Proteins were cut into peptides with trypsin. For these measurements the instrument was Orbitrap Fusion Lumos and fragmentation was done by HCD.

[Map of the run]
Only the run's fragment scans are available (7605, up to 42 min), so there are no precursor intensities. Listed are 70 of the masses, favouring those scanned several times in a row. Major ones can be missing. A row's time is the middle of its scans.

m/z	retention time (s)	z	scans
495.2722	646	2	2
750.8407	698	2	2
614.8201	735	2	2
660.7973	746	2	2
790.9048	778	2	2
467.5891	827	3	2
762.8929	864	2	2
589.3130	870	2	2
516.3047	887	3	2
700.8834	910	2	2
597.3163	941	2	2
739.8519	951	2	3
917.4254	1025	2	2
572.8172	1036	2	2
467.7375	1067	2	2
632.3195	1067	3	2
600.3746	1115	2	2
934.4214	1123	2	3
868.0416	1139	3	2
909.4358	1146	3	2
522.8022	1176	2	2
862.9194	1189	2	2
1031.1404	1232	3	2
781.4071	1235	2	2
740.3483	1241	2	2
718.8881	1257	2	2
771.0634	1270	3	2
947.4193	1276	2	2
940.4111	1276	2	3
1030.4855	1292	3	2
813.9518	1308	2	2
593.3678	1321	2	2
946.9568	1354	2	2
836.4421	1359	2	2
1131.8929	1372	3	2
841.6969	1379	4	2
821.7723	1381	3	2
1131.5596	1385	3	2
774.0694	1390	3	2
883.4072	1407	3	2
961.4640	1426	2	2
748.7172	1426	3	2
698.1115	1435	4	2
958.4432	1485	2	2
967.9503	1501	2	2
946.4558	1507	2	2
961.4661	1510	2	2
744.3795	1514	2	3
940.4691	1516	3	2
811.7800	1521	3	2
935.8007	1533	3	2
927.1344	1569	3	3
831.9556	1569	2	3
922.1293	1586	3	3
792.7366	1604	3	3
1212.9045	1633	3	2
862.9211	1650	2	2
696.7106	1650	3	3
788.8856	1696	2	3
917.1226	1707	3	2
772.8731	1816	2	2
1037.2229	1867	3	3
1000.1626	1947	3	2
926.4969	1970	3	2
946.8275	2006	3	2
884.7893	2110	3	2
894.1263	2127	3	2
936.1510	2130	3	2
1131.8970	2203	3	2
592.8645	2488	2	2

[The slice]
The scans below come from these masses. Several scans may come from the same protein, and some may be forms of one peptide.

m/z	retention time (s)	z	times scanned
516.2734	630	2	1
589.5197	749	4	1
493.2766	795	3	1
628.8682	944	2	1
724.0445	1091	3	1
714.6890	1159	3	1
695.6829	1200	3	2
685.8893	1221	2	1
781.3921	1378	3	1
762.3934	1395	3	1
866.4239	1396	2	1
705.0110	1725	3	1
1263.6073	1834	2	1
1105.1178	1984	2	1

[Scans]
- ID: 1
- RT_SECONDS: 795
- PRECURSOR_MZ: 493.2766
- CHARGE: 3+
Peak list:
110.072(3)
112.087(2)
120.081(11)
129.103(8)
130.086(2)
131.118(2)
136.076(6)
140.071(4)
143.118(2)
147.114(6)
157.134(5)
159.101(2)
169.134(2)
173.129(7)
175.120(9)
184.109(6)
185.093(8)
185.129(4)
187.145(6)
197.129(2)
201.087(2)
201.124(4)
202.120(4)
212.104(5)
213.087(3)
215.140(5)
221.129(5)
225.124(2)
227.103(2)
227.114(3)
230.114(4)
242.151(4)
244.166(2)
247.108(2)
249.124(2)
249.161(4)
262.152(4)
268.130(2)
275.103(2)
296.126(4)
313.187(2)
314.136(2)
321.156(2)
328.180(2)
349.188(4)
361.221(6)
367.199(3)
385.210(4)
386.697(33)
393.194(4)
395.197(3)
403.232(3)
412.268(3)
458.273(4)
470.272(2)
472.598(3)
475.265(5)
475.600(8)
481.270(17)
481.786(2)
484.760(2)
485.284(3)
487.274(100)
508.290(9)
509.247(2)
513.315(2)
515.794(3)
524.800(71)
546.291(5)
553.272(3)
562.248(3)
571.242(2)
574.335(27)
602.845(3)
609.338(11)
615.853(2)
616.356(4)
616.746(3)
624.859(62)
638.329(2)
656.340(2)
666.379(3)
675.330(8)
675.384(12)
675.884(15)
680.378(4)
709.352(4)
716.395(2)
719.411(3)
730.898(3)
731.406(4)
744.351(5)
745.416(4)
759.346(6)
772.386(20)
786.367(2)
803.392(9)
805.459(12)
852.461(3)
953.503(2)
Peptide: QTTVSRPVTFVSR 0.99
Ion assignments:
112.087  immonium R-17
120.081  immonium F
169.134  int PV-28
173.129  int TV-28
175.120  y1
197.129  int PV
201.124  int TV
202.120  a2
212.104  b2-18
213.087  b2-17
221.129  int TF-28
230.114  b2
249.124  int TF
262.152  y2
314.136  b3-17
328.180  b6-18^2
361.221  y3
403.232  y7^2
487.274  parent-18^3
508.290  y4
515.794  y9-18^2
524.800  y9^2
574.335  y10^2
609.338  y5
615.853  y11-18^2
624.859  y11^2
656.340  b6-17
666.379  y12-18^2
675.384  y12^2
675.884  y12^2 M+1
805.459  y7
852.461  b8-17
953.503  b9-17

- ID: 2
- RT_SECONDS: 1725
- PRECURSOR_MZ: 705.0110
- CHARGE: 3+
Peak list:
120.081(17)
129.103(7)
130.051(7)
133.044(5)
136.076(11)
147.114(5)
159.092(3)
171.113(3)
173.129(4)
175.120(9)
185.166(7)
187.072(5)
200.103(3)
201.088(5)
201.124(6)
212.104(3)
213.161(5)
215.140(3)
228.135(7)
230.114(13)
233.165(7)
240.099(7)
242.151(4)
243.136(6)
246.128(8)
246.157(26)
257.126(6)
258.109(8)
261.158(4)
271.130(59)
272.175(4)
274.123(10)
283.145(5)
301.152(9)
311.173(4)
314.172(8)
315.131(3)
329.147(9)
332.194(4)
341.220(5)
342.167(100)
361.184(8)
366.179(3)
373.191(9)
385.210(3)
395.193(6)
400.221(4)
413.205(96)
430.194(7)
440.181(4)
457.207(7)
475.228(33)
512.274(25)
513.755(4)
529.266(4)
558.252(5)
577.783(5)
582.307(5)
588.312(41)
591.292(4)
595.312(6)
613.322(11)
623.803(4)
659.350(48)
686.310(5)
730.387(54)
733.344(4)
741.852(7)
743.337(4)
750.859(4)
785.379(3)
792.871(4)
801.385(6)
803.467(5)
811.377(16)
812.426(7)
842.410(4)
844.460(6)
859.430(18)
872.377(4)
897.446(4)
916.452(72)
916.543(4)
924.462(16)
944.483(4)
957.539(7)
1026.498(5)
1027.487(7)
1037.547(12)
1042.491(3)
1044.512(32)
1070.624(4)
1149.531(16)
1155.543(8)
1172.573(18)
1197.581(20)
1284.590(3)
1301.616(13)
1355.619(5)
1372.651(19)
Peptide: (fo)-LEAAVTQAEQQGEAALNDAR 0.85; else something unlisted 0.15
Ion assignments:
171.113  int AV
173.129  int VT-28
175.120  y1
187.072  int GE
200.103  int QA
201.088  int EA
201.124  int VT
212.104  int TQ-18
228.135  int LN
230.114  int TQ
240.099  int EQ-18
242.151  int AAV
243.136  a2
246.157  y2
257.126  int QQ
258.109  int EQ
271.130  b2
301.152  int TQA
314.172  a3
315.131  int QGE
329.147  int QAE
342.167  b3
361.184  y3
385.210  a4
395.193  b4-18
400.221  int AVTQ
413.205  b4
430.194  int TQAE
457.207  int QAEQ
475.228  y4
512.274  b5
513.755  y10-18^2
577.783  y11-18^2
588.312  y5
591.292  y17^3
595.312  b6-18
613.322  b6
659.350  y6
730.387  y7
741.852  y14-18^2
750.859  y14^2
792.871  y15-17^2
801.385  y15^2
812.426  b8
842.410  y8-17
859.430  y8
916.452  y9
1026.498  y10-18
1027.487  y10-17
1044.512  y10
1155.543  y11-17
1172.573  y11
1197.581  b11
1284.590  y12-17
1301.616  y12
1355.619  y13-17
1372.651  y13

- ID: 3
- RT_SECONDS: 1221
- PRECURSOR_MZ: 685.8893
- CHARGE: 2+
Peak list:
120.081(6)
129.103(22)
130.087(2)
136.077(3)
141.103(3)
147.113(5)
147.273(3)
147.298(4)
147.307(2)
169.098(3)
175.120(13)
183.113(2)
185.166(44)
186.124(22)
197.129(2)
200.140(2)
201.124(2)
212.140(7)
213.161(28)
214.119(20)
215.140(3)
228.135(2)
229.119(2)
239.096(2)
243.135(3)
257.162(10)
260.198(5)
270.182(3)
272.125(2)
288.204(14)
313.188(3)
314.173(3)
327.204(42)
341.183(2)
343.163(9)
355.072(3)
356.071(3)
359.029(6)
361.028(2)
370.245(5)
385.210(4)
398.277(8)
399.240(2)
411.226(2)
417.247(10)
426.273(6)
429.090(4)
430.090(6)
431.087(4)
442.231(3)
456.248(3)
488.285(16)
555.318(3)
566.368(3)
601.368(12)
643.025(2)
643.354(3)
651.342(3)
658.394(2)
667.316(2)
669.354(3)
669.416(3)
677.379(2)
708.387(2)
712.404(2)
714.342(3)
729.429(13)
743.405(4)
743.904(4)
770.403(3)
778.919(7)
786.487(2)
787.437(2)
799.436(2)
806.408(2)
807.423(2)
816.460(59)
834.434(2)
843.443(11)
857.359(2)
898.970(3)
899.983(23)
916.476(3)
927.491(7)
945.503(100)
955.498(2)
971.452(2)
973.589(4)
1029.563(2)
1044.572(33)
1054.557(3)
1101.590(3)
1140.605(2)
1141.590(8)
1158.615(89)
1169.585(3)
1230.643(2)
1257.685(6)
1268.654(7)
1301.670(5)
Peptide: IVNVESQLAEIR 0.99
Ion assignments:
175.120  y1
185.166  a2
186.124  int VN-28
201.124  int VE-28
213.161  b2
214.119  int VN
215.140  int EI-28
229.119  int VE
243.135  int EI
288.204  y2
313.188  int VNV
314.173  int LAE
327.204  b3
343.163  int NVE
398.277  a4
399.240  y3-18
417.247  y3
426.273  b4
442.231  int VNVE
488.285  y4
555.318  b5
601.368  y5
677.379  parent-17^2
712.404  y6-17
729.429  y6
770.403  b7
799.436  y7-17
816.460  y7
927.491  y8-18
945.503  y8
1044.572  y9
1140.605  y10-18
1141.590  y10-17
1158.615  y10
1257.685  y11

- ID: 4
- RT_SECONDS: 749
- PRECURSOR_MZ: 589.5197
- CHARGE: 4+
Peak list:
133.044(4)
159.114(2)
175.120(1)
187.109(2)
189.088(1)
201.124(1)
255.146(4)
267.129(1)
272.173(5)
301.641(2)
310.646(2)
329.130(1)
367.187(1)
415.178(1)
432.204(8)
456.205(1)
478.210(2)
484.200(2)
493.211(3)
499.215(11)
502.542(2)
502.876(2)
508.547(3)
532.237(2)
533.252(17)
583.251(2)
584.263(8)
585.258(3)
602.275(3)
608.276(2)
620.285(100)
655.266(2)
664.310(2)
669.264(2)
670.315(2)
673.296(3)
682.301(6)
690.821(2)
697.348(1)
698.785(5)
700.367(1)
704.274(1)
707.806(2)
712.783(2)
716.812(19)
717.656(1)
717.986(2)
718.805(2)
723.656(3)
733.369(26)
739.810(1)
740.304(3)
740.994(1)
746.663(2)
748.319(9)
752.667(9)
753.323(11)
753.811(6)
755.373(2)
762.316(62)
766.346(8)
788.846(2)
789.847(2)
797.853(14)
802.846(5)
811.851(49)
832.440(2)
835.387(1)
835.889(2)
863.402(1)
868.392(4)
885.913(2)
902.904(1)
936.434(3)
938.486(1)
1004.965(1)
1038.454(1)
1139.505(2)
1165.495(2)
Peptide: VSC(cam)HTTC(cam)YRPTC(cam)VISTC(cam)PR 0.99
Ion assignments:
133.044  immonium C(cam)
159.114  a2
175.120  y1
187.109  b2
189.088  int ST
201.124  int IS
255.146  y2-17
267.129  y4^2
272.173  y2
301.641  y5-18^2
310.646  y5^2
329.130  b3-18
367.187  y6^2
415.178  y3-17
432.204  y3
456.205  a4
484.200  b4
508.547  b12^3
533.252  y4
583.251  b9^2
585.258  parent-17^4
602.275  y5-18
608.276  b15^3
620.285  y5
670.315  y16^3
673.296  b11-18^2
682.301  b11^2
723.656  y17^3
733.369  y6
752.667  y18^3
755.373  y12^2
762.316  b12^2
802.846  b13-18^2
811.851  b13^2
832.440  y7
835.387  y13^2
835.889  y13^2 M+1
868.392  b14^2
885.913  y14^2
902.904  b15-18^2
936.434  y15^2
1004.965  y16^2
1165.495  b9

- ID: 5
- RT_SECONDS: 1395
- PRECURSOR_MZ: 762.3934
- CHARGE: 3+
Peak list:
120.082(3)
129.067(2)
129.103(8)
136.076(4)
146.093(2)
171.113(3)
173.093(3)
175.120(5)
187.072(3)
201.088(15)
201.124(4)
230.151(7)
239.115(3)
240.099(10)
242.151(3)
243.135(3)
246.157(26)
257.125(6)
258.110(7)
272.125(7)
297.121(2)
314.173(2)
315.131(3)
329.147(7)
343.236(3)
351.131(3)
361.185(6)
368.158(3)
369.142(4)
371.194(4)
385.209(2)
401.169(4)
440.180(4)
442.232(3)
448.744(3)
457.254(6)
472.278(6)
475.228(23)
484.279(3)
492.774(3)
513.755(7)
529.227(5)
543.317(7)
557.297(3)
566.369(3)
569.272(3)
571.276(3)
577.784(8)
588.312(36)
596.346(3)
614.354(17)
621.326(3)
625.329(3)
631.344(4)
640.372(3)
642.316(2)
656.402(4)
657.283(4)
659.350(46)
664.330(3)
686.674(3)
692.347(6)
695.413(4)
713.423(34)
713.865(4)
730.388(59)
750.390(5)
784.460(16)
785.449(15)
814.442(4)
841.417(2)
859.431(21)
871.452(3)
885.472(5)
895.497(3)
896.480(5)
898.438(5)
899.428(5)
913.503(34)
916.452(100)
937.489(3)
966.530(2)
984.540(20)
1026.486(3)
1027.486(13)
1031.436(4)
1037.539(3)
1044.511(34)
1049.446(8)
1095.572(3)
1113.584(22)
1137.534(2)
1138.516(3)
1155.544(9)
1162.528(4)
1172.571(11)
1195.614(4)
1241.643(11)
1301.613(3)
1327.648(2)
Peptide: TKLEAAVAEAEQQGEAALNDAR 0.90
Ion assignments:
171.113  int AV
173.093  int EA-28
175.120  y1
187.072  int GE
201.088  int EA
230.151  b2
240.099  int EQ-18
242.151  int AAV
243.135  int LE
246.157  y2
257.125  int QQ
258.110  int EQ
272.125  int EAA
297.121  int QGE-18
314.173  int LEA
315.131  int QGE
329.147  int AEQ
343.236  b3
361.185  y3
371.194  int EAAV
385.209  int LEAA
401.169  int AEAE
448.744  b9-17^2
457.254  b9^2
472.278  b4
475.228  y4
492.774  b10^2
513.755  y10-18^2
543.317  b5
557.297  b11^2
577.784  y11-18^2
588.312  y5
596.346  b6-18
614.354  b6
621.326  b12^2
659.350  y6
695.413  b7-18
713.423  b7
713.865  b14^2
730.388  y7
784.460  b8
841.417  y8-18
859.431  y8
895.497  b9-18
896.480  b9-17
898.438  y9-18
899.428  y9-17
913.503  b9
916.452  y9
966.530  b10-18
984.540  b10
1027.486  y10-17
1044.511  y10
1095.572  b11-18
1113.584  b11
1155.544  y11-17
1172.571  y11
1241.643  b12
1301.613  y12

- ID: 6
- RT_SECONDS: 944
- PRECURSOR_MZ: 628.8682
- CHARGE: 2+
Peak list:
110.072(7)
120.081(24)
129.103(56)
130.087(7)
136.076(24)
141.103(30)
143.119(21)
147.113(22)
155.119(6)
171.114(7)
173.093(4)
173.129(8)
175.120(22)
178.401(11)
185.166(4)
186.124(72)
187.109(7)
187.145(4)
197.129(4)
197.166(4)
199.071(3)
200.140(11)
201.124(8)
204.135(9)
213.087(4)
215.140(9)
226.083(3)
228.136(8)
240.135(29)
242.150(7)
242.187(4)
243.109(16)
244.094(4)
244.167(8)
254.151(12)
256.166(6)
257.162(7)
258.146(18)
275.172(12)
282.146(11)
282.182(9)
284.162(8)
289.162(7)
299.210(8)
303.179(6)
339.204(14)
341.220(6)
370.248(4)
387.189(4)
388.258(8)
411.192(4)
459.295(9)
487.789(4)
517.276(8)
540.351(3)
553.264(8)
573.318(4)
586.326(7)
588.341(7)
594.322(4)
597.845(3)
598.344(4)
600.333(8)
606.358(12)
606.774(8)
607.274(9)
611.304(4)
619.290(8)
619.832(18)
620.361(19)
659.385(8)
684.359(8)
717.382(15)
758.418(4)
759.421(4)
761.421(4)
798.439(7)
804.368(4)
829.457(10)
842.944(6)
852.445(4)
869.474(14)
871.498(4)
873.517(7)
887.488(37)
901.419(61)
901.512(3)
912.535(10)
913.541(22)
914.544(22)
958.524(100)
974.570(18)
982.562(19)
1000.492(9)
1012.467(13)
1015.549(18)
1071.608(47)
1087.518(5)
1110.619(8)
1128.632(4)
Peptide: KLQAELEGIQK 0.80; else something unlisted 0.20
Ion assignments:
129.103  y1-18
130.087  y1-17
147.113  y1
242.187  b2
257.162  y2-18
258.146  y2-17
275.172  y2
370.248  b3
388.258  y3
798.439  y7-18
852.445  b8-17
869.474  b8
887.488  y8
982.562  b9
1015.549  y9
1110.619  b10
1128.632  y10

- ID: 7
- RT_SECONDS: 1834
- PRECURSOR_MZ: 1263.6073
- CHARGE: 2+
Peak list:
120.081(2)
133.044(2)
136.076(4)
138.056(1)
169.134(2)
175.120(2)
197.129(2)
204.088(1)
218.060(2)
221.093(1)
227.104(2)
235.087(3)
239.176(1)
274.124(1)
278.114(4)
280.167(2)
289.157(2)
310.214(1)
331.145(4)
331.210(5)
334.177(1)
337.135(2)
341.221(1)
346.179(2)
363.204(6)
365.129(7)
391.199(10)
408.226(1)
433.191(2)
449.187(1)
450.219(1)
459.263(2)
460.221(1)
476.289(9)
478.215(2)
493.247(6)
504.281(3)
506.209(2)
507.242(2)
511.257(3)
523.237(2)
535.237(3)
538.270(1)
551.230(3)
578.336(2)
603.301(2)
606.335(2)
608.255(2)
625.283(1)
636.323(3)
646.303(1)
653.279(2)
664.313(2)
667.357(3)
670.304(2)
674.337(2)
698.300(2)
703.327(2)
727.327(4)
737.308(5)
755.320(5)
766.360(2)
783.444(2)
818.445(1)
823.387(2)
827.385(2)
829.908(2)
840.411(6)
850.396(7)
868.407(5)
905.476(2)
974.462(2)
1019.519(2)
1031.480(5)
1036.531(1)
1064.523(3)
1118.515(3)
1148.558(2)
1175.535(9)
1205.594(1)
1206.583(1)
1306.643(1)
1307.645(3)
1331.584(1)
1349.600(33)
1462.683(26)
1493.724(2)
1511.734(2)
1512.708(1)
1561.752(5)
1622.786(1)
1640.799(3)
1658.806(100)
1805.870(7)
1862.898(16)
Peptide: LGYGIC(cam)GFPVLSSGSGFC(cam)RPTFF 0.99
Ion assignments:
120.081  immonium F
133.044  immonium C(cam)
136.076  immonium Y
169.134  int PV-28
197.129  int PV
218.060  int C(cam)G
221.093  int GY
274.124  int IC(cam)
278.114  int GYG
310.214  int PVL
331.145  int GIC(cam)
334.177  b3
346.179  int PTF
363.204  a4
365.129  int C(cam)GF
391.199  b4
476.289  a5
478.215  int IC(cam)GF
493.247  y4-18
504.281  b5
511.257  y4
636.323  a6
646.303  b6-18
664.313  b6
667.357  y5
703.327  b7-18
827.385  y6
829.908  y15^2
840.411  a8
850.396  b8-18
868.407  b8
974.462  y7
1031.480  y8
1036.531  a10
1064.523  b10
1118.515  y9
1175.535  y10
1331.584  y12-18
1349.600  y12
1462.683  y13
1561.752  y14
1640.799  y15-18
1658.806  y15
1805.870  y16
1862.898  y17

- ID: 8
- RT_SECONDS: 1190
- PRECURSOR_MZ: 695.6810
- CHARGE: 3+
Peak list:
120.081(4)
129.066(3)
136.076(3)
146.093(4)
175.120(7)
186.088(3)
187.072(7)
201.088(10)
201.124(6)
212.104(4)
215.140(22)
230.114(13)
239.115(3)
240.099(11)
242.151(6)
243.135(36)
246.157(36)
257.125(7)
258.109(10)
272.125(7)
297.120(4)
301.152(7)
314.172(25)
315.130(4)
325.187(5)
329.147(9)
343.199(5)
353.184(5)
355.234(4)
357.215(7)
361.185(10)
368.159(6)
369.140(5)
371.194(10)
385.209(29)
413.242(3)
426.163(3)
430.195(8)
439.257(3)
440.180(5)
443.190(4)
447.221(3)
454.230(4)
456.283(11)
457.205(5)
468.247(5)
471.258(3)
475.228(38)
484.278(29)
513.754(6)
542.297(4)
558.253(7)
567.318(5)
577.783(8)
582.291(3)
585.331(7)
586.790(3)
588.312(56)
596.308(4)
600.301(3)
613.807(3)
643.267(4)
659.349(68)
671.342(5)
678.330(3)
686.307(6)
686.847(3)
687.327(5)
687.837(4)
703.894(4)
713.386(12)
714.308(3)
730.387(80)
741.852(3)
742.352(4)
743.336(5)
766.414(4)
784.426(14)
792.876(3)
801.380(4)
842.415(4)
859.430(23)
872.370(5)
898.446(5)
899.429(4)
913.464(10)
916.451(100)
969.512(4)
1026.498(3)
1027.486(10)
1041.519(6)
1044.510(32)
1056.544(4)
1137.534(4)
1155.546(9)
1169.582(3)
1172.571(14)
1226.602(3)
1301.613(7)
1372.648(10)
Against scan 2, this peptide measures about 27.99 Da lighter. Shared peaks include scan 2's y7, y8, y9, y10, y11, y12, y13 and y15^2. Moved by the same mass: that scan's b2 to 243.135, b3 to 314.172, b4 to 385.209, b5 to 484.278, b6 to 585.331.
Peptide: LEAAVTQAEQQGEAALNDAR 0.99
Ion assignments:
175.120  y1
186.088  int QG
187.072  int GE
201.088  int EA
201.124  int VT
212.104  int TQ-18
215.140  a2
230.114  int TQ
240.099  int EQ-18
242.151  int AAV
243.135  b2
246.157  y2
257.125  int QQ
258.109  int EQ
272.125  int EAA
297.120  int QGE-18
301.152  int TQA
314.172  b3
315.130  int QGE
329.147  int QAE
343.199  int AAVT
357.215  a4
361.185  y3
371.194  int EAAV
385.209  b4
430.195  int TQAE
443.190  int EQQG
456.283  a5
457.205  int QAEQ
475.228  y4
484.278  b5
513.754  y10-18^2
567.318  b6-18
577.783  y11-18^2
585.331  b6
586.790  y11^2
588.312  y5
659.349  y6
713.386  b7
730.387  y7
741.852  y14-18^2
742.352  y14-17^2
766.414  b8-18
784.426  b8
792.876  y15-17^2
801.380  y15^2
859.430  y8
898.446  y9-18
899.429  y9-17
913.464  b9
916.451  y9
1026.498  y10-18
1027.486  y10-17
1041.519  b10
1044.510  y10
1155.546  y11-17
1169.582  b11
1172.571  y11
1226.602  b12
1301.613  y12
1372.648  y13

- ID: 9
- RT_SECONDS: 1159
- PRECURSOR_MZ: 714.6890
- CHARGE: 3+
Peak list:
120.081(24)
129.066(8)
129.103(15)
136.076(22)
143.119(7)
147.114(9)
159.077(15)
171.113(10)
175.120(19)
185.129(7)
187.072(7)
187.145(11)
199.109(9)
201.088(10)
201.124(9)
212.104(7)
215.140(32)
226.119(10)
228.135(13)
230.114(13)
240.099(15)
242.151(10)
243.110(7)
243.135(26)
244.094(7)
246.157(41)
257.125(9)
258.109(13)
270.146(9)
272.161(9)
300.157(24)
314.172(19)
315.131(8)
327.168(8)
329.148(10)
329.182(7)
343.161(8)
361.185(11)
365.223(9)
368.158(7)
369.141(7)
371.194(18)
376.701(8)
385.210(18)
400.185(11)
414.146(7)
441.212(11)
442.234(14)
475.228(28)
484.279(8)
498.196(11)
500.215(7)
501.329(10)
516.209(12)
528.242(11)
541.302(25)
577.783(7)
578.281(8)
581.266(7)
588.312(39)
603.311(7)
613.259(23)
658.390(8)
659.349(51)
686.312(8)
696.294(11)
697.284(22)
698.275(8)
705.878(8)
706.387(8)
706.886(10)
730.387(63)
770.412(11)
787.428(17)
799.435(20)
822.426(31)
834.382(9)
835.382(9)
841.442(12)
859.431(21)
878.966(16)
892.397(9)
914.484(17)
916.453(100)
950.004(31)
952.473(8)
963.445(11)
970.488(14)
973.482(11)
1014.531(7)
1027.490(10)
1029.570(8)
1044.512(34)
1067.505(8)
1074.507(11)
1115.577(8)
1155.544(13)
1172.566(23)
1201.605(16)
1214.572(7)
Relative to scan 8, the neutral mass is about 57.02 Da heavier. Shared peaks include that scan's y4, y5, y6, y7, y8, y9, y10 and y11. Moved by the same mass: that scan's b2 to 300.157, b3 to 371.194, b4 to 442.234, b5 to 541.302, b7 to 770.412.
Peptide: (cam)-LEAAVTQAEQQGEAALNDAR 0.75; else LE(cam)AAVTQAEQQGEAALNDAR 0.10; else something unlisted 0.15
The site of the modification is ambiguous.
Ion assignments (first sequence):
143.119  a1
159.077  int GE-28
171.113  b1
175.120  y1
185.129  int AL
187.072  int GE
201.088  int EA
201.124  int VT
212.104  int TQ-18
228.135  int LN
230.114  int TQ
240.099  int EQ-18
242.151  int AAV
246.157  y2
257.125  int QQ
258.109  int EQ
272.161  a2
300.157  b2
315.131  int QGE
329.148  int QAE
329.182  int VTQ
343.161  int LND
361.185  y3
371.194  b3
385.210  int EAAL
442.234  b4
475.228  y4
541.302  b5
577.783  y11-18^2
578.281  y11-17^2
588.312  y5
659.349  y6
730.387  y7
770.412  b7
841.442  b8
859.431  y8
916.453  y9
952.473  b9-18
970.488  b9
1027.490  y10-17
1044.512  y10
1155.544  y11-17
1172.566  y11

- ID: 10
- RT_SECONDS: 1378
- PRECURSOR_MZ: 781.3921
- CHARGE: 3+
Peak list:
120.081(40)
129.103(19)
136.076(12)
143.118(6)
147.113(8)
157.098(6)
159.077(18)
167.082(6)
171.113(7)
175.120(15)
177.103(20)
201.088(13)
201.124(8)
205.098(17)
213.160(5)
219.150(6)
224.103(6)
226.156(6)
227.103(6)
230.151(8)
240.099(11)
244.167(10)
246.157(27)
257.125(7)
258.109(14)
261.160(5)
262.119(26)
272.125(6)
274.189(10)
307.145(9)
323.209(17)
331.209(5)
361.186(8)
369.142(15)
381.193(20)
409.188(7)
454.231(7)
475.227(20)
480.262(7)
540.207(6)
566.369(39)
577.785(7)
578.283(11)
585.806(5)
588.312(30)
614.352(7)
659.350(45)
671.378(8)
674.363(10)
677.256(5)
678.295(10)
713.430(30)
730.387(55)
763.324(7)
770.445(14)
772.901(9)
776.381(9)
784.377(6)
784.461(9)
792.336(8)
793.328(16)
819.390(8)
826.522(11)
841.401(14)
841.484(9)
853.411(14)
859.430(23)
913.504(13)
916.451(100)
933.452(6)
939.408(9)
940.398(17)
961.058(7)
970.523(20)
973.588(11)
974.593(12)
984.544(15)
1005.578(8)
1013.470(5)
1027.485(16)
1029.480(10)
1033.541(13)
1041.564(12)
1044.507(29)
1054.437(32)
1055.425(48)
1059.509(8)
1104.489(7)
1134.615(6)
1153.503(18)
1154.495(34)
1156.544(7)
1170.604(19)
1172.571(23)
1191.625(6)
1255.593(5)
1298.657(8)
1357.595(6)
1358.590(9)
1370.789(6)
Peptide: TKLE(cam)AAVAEAEQQGEAALNDAR 0.30; else TKLEAAVAE(cam)AEQQGEAALNDAR 0.15; else TKLEAAVAEAE(cam)QQGEAALNDAR 0.15; else (cam)-TKLEAAVAEAEQQGEAALNDAR 0.05; else something unlisted 0.35
The site of the modification is ambiguous.
Ion assignments (first sequence):
175.120  y1
230.151  b2
240.099  int GEA-18
246.157  y2
258.109  int GEA
272.125  int AEA
361.186  y3
475.227  y4
577.785  y11-18^2
585.806  b11^2
588.312  y5
659.350  y6
671.378  b6
730.387  y7
770.445  b7
841.484  b8
859.430  y8
916.451  y9
970.523  b9
1027.485  y10-17
1041.564  b10
1044.507  y10
1170.604  b11
1172.571  y11
1298.657  b12

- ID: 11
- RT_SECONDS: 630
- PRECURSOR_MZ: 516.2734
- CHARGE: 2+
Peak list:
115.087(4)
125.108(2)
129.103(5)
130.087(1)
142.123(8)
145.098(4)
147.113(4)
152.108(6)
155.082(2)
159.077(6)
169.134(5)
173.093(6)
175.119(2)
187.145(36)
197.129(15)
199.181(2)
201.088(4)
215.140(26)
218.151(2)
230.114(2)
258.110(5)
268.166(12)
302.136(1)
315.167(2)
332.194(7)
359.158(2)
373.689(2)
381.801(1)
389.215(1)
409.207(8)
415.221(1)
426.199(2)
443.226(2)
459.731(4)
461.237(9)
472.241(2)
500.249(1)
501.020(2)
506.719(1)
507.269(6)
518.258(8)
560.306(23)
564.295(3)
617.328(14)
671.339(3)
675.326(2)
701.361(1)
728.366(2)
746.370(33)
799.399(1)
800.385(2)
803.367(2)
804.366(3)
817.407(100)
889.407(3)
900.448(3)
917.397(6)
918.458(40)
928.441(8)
Peptide: LTAEVE(cam)NAK 0.65; else LTAE(cam)VENAK 0.10; else something unlisted 0.25
The site of the modification is ambiguous.
Ion assignments (first sequence):
129.103  y1-18
130.087  y1-17
145.098  int TA-28
147.113  y1
155.082  int TA-18
173.093  int TA
187.145  a2
197.129  b2-18
201.088  int AE
215.140  b2
218.151  y2
268.166  b3-18
302.136  int TAE
315.167  y3-17
332.194  y3
373.689  y6^2
409.207  y7^2
415.221  b4
459.731  y8^2
500.249  y4-18
507.269  parent-18^2
518.258  y4
617.328  y5
728.366  y6-18
746.370  y6
799.399  y7-18
800.385  y7-17
817.407  y7
900.448  y8-18
918.458  y8

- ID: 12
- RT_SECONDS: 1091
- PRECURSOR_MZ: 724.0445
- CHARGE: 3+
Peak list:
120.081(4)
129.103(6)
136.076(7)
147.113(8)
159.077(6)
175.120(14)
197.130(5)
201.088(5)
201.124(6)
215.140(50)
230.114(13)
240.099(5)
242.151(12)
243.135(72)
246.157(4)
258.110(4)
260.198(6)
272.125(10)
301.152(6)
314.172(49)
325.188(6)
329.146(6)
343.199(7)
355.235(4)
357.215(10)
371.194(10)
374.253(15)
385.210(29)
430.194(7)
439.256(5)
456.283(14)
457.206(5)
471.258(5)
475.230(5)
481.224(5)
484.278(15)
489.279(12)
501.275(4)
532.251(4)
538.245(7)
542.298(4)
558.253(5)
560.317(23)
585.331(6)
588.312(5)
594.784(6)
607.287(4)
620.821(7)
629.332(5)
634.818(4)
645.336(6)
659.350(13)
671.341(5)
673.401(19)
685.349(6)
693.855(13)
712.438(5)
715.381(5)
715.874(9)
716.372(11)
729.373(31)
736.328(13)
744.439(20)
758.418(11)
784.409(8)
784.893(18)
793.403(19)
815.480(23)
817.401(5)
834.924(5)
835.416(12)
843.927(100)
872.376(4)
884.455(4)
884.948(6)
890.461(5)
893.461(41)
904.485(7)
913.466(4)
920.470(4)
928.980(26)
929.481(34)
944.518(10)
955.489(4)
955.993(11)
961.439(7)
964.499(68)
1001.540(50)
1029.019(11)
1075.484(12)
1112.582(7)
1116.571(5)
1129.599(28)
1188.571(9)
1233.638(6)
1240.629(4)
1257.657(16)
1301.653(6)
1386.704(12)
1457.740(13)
Peptide: LEAAVTQAEQQGEAALADAKR 0.99
Ion assignments:
175.120  y1
201.088  int EA
201.124  int VT
215.140  a2
230.114  int TQ
240.099  int EQ-18
242.151  int AAV
243.135  b2
258.110  int EQ
272.125  int EAA
301.152  int TQA
314.172  b3
329.146  int QAE
343.199  int AAVT
357.215  a4
371.194  int EAAV
374.253  y3
385.210  b4
430.194  int TQAE
456.283  a5
457.206  int QAEQ
484.278  b5
489.279  y4
501.275  y10^2
560.317  y5
585.331  b6
620.821  y12-17^2
629.332  y12^2
673.401  y6
693.855  y13^2
729.373  y14^2
744.439  y7
784.893  y15-17^2
793.403  y15^2
815.480  y8
834.924  y16-18^2
835.416  y16-17^2
843.927  y16^2
884.455  y17-18^2
884.948  y17-17^2
893.461  y17^2
913.466  b9
920.470  y18-17^2
928.980  y18^2
929.481  y18^2 M+1
944.518  y9
955.489  y19-18^2
955.993  y19-17^2
964.499  y19^2
1001.540  y10
1029.019  y20^2
1112.582  y11-17
1129.599  y11
1240.629  y12-17
1257.657  y12
1386.704  y13
1457.740  y14

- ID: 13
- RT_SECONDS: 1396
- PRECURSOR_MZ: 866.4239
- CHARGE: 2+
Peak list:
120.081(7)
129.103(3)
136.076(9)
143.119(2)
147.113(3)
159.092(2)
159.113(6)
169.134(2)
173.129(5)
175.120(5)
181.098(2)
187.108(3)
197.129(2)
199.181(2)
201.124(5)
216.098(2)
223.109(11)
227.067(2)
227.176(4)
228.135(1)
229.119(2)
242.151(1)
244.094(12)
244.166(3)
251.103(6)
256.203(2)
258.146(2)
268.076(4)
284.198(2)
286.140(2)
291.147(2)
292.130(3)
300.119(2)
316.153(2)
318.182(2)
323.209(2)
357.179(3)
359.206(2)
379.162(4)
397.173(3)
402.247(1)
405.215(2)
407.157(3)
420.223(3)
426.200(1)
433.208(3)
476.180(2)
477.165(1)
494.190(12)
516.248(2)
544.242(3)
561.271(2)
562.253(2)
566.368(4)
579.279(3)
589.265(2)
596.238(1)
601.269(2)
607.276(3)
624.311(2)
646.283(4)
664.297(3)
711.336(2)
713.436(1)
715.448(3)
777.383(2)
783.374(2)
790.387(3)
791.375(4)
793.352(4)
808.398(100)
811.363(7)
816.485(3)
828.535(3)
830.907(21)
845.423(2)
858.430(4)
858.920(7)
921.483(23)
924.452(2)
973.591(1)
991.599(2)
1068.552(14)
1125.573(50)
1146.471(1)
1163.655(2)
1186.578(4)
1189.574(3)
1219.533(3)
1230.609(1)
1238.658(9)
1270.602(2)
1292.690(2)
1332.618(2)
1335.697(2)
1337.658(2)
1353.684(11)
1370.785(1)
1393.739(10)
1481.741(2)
Peptide: SYQDLGFIPSGFSASR 0.99
Ion assignments:
120.081  immonium F
136.076  immonium Y
175.120  y1
201.124  int DL-28
216.098  int QD-28
223.109  a2
229.119  int DL
244.094  int QD
251.103  b2
286.140  int DLG
292.130  int YQ
318.182  int LGF
357.179  int QDL
379.162  b3
407.157  int YQD
420.223  y4
433.208  int DLGF
476.180  b4-18
477.165  b4-17
494.190  b4
579.279  a5
589.265  b5-18
607.276  b5
624.311  y6
646.283  b6-18
664.297  b6
783.374  a7
790.387  y8-18
791.375  y8-17
793.352  b7-18
808.398  y8
811.363  b7
921.483  y9
924.452  b8
1068.552  y10
1125.573  y11
1238.658  y12
1353.684  y13
1481.741  y14

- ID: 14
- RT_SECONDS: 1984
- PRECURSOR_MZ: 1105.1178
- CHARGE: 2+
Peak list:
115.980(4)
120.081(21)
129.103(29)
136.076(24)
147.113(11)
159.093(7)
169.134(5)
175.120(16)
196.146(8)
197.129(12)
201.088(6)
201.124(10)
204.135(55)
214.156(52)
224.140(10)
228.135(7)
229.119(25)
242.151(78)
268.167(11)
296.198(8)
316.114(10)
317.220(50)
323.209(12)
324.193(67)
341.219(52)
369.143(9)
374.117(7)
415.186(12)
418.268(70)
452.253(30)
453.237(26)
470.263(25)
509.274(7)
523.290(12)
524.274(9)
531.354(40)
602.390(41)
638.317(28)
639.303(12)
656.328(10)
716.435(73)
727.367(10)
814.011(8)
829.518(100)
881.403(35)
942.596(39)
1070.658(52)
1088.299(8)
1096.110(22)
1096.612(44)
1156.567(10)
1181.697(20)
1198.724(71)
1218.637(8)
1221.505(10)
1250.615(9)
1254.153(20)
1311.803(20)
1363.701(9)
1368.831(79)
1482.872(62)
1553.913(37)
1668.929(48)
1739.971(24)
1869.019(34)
Peptide: QLVEADANGLQQILNALTLGK 0.99
Ion assignments:
129.103  y1-18
147.113  y1
201.088  int EA
201.124  int VE-28
204.135  y2
214.156  a2
224.140  b2-18
228.135  int LN
229.119  int VE
242.151  b2
316.114  int EAD
317.220  y3
323.209  b3-18
324.193  b3-17
341.219  b3
415.186  int VEAD
418.268  y4
452.253  b4-18
453.237  b4-17
470.263  b4
523.290  b5-18
524.274  b5-17
531.354  y5
602.390  y6
638.317  b6-18
639.303  b6-17
656.328  b6
716.435  y7
727.367  b7
829.518  y8
881.403  b9-17
942.596  y9
1070.658  y10
1096.110  parent-18^2
1096.612  parent-17^2
1181.697  y11-17
1198.724  y11
1250.615  b12-17
1311.803  y12
1363.701  b13-17
1368.831  y13
1482.872  y14
1553.913  y15
1668.929  y16
1739.971  y17
1869.019  y18

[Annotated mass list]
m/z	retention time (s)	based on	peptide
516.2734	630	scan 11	LTAEVE(cam)NAK (uncertain)
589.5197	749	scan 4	VSC(cam)HTTC(cam)YRPTC(cam)VISTC(cam)PR
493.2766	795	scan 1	QTTVSRPVTFVSR
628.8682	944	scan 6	KLQAELEGIQK (uncertain)
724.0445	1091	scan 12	LEAAVTQAEQQGEAALADAKR
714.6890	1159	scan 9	(cam)-LEAAVTQAEQQGEAALNDAR (site uncertain)
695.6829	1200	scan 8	LEAAVTQAEQQGEAALNDAR
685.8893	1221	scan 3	IVNVESQLAEIR
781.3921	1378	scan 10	TKLE(cam)AAVAEAEQQGEAALNDAR (only a guess)
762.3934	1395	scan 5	TKLEAAVAEAEQQGEAALNDAR
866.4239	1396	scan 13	SYQDLGFIPSGFSASR
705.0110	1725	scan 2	(fo)-LEAAVTQAEQQGEAALNDAR
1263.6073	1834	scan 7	LGYGIC(cam)GFPVLSSGSGFC(cam)RPTFF
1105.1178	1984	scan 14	QLVEADANGLQQILNALTLGK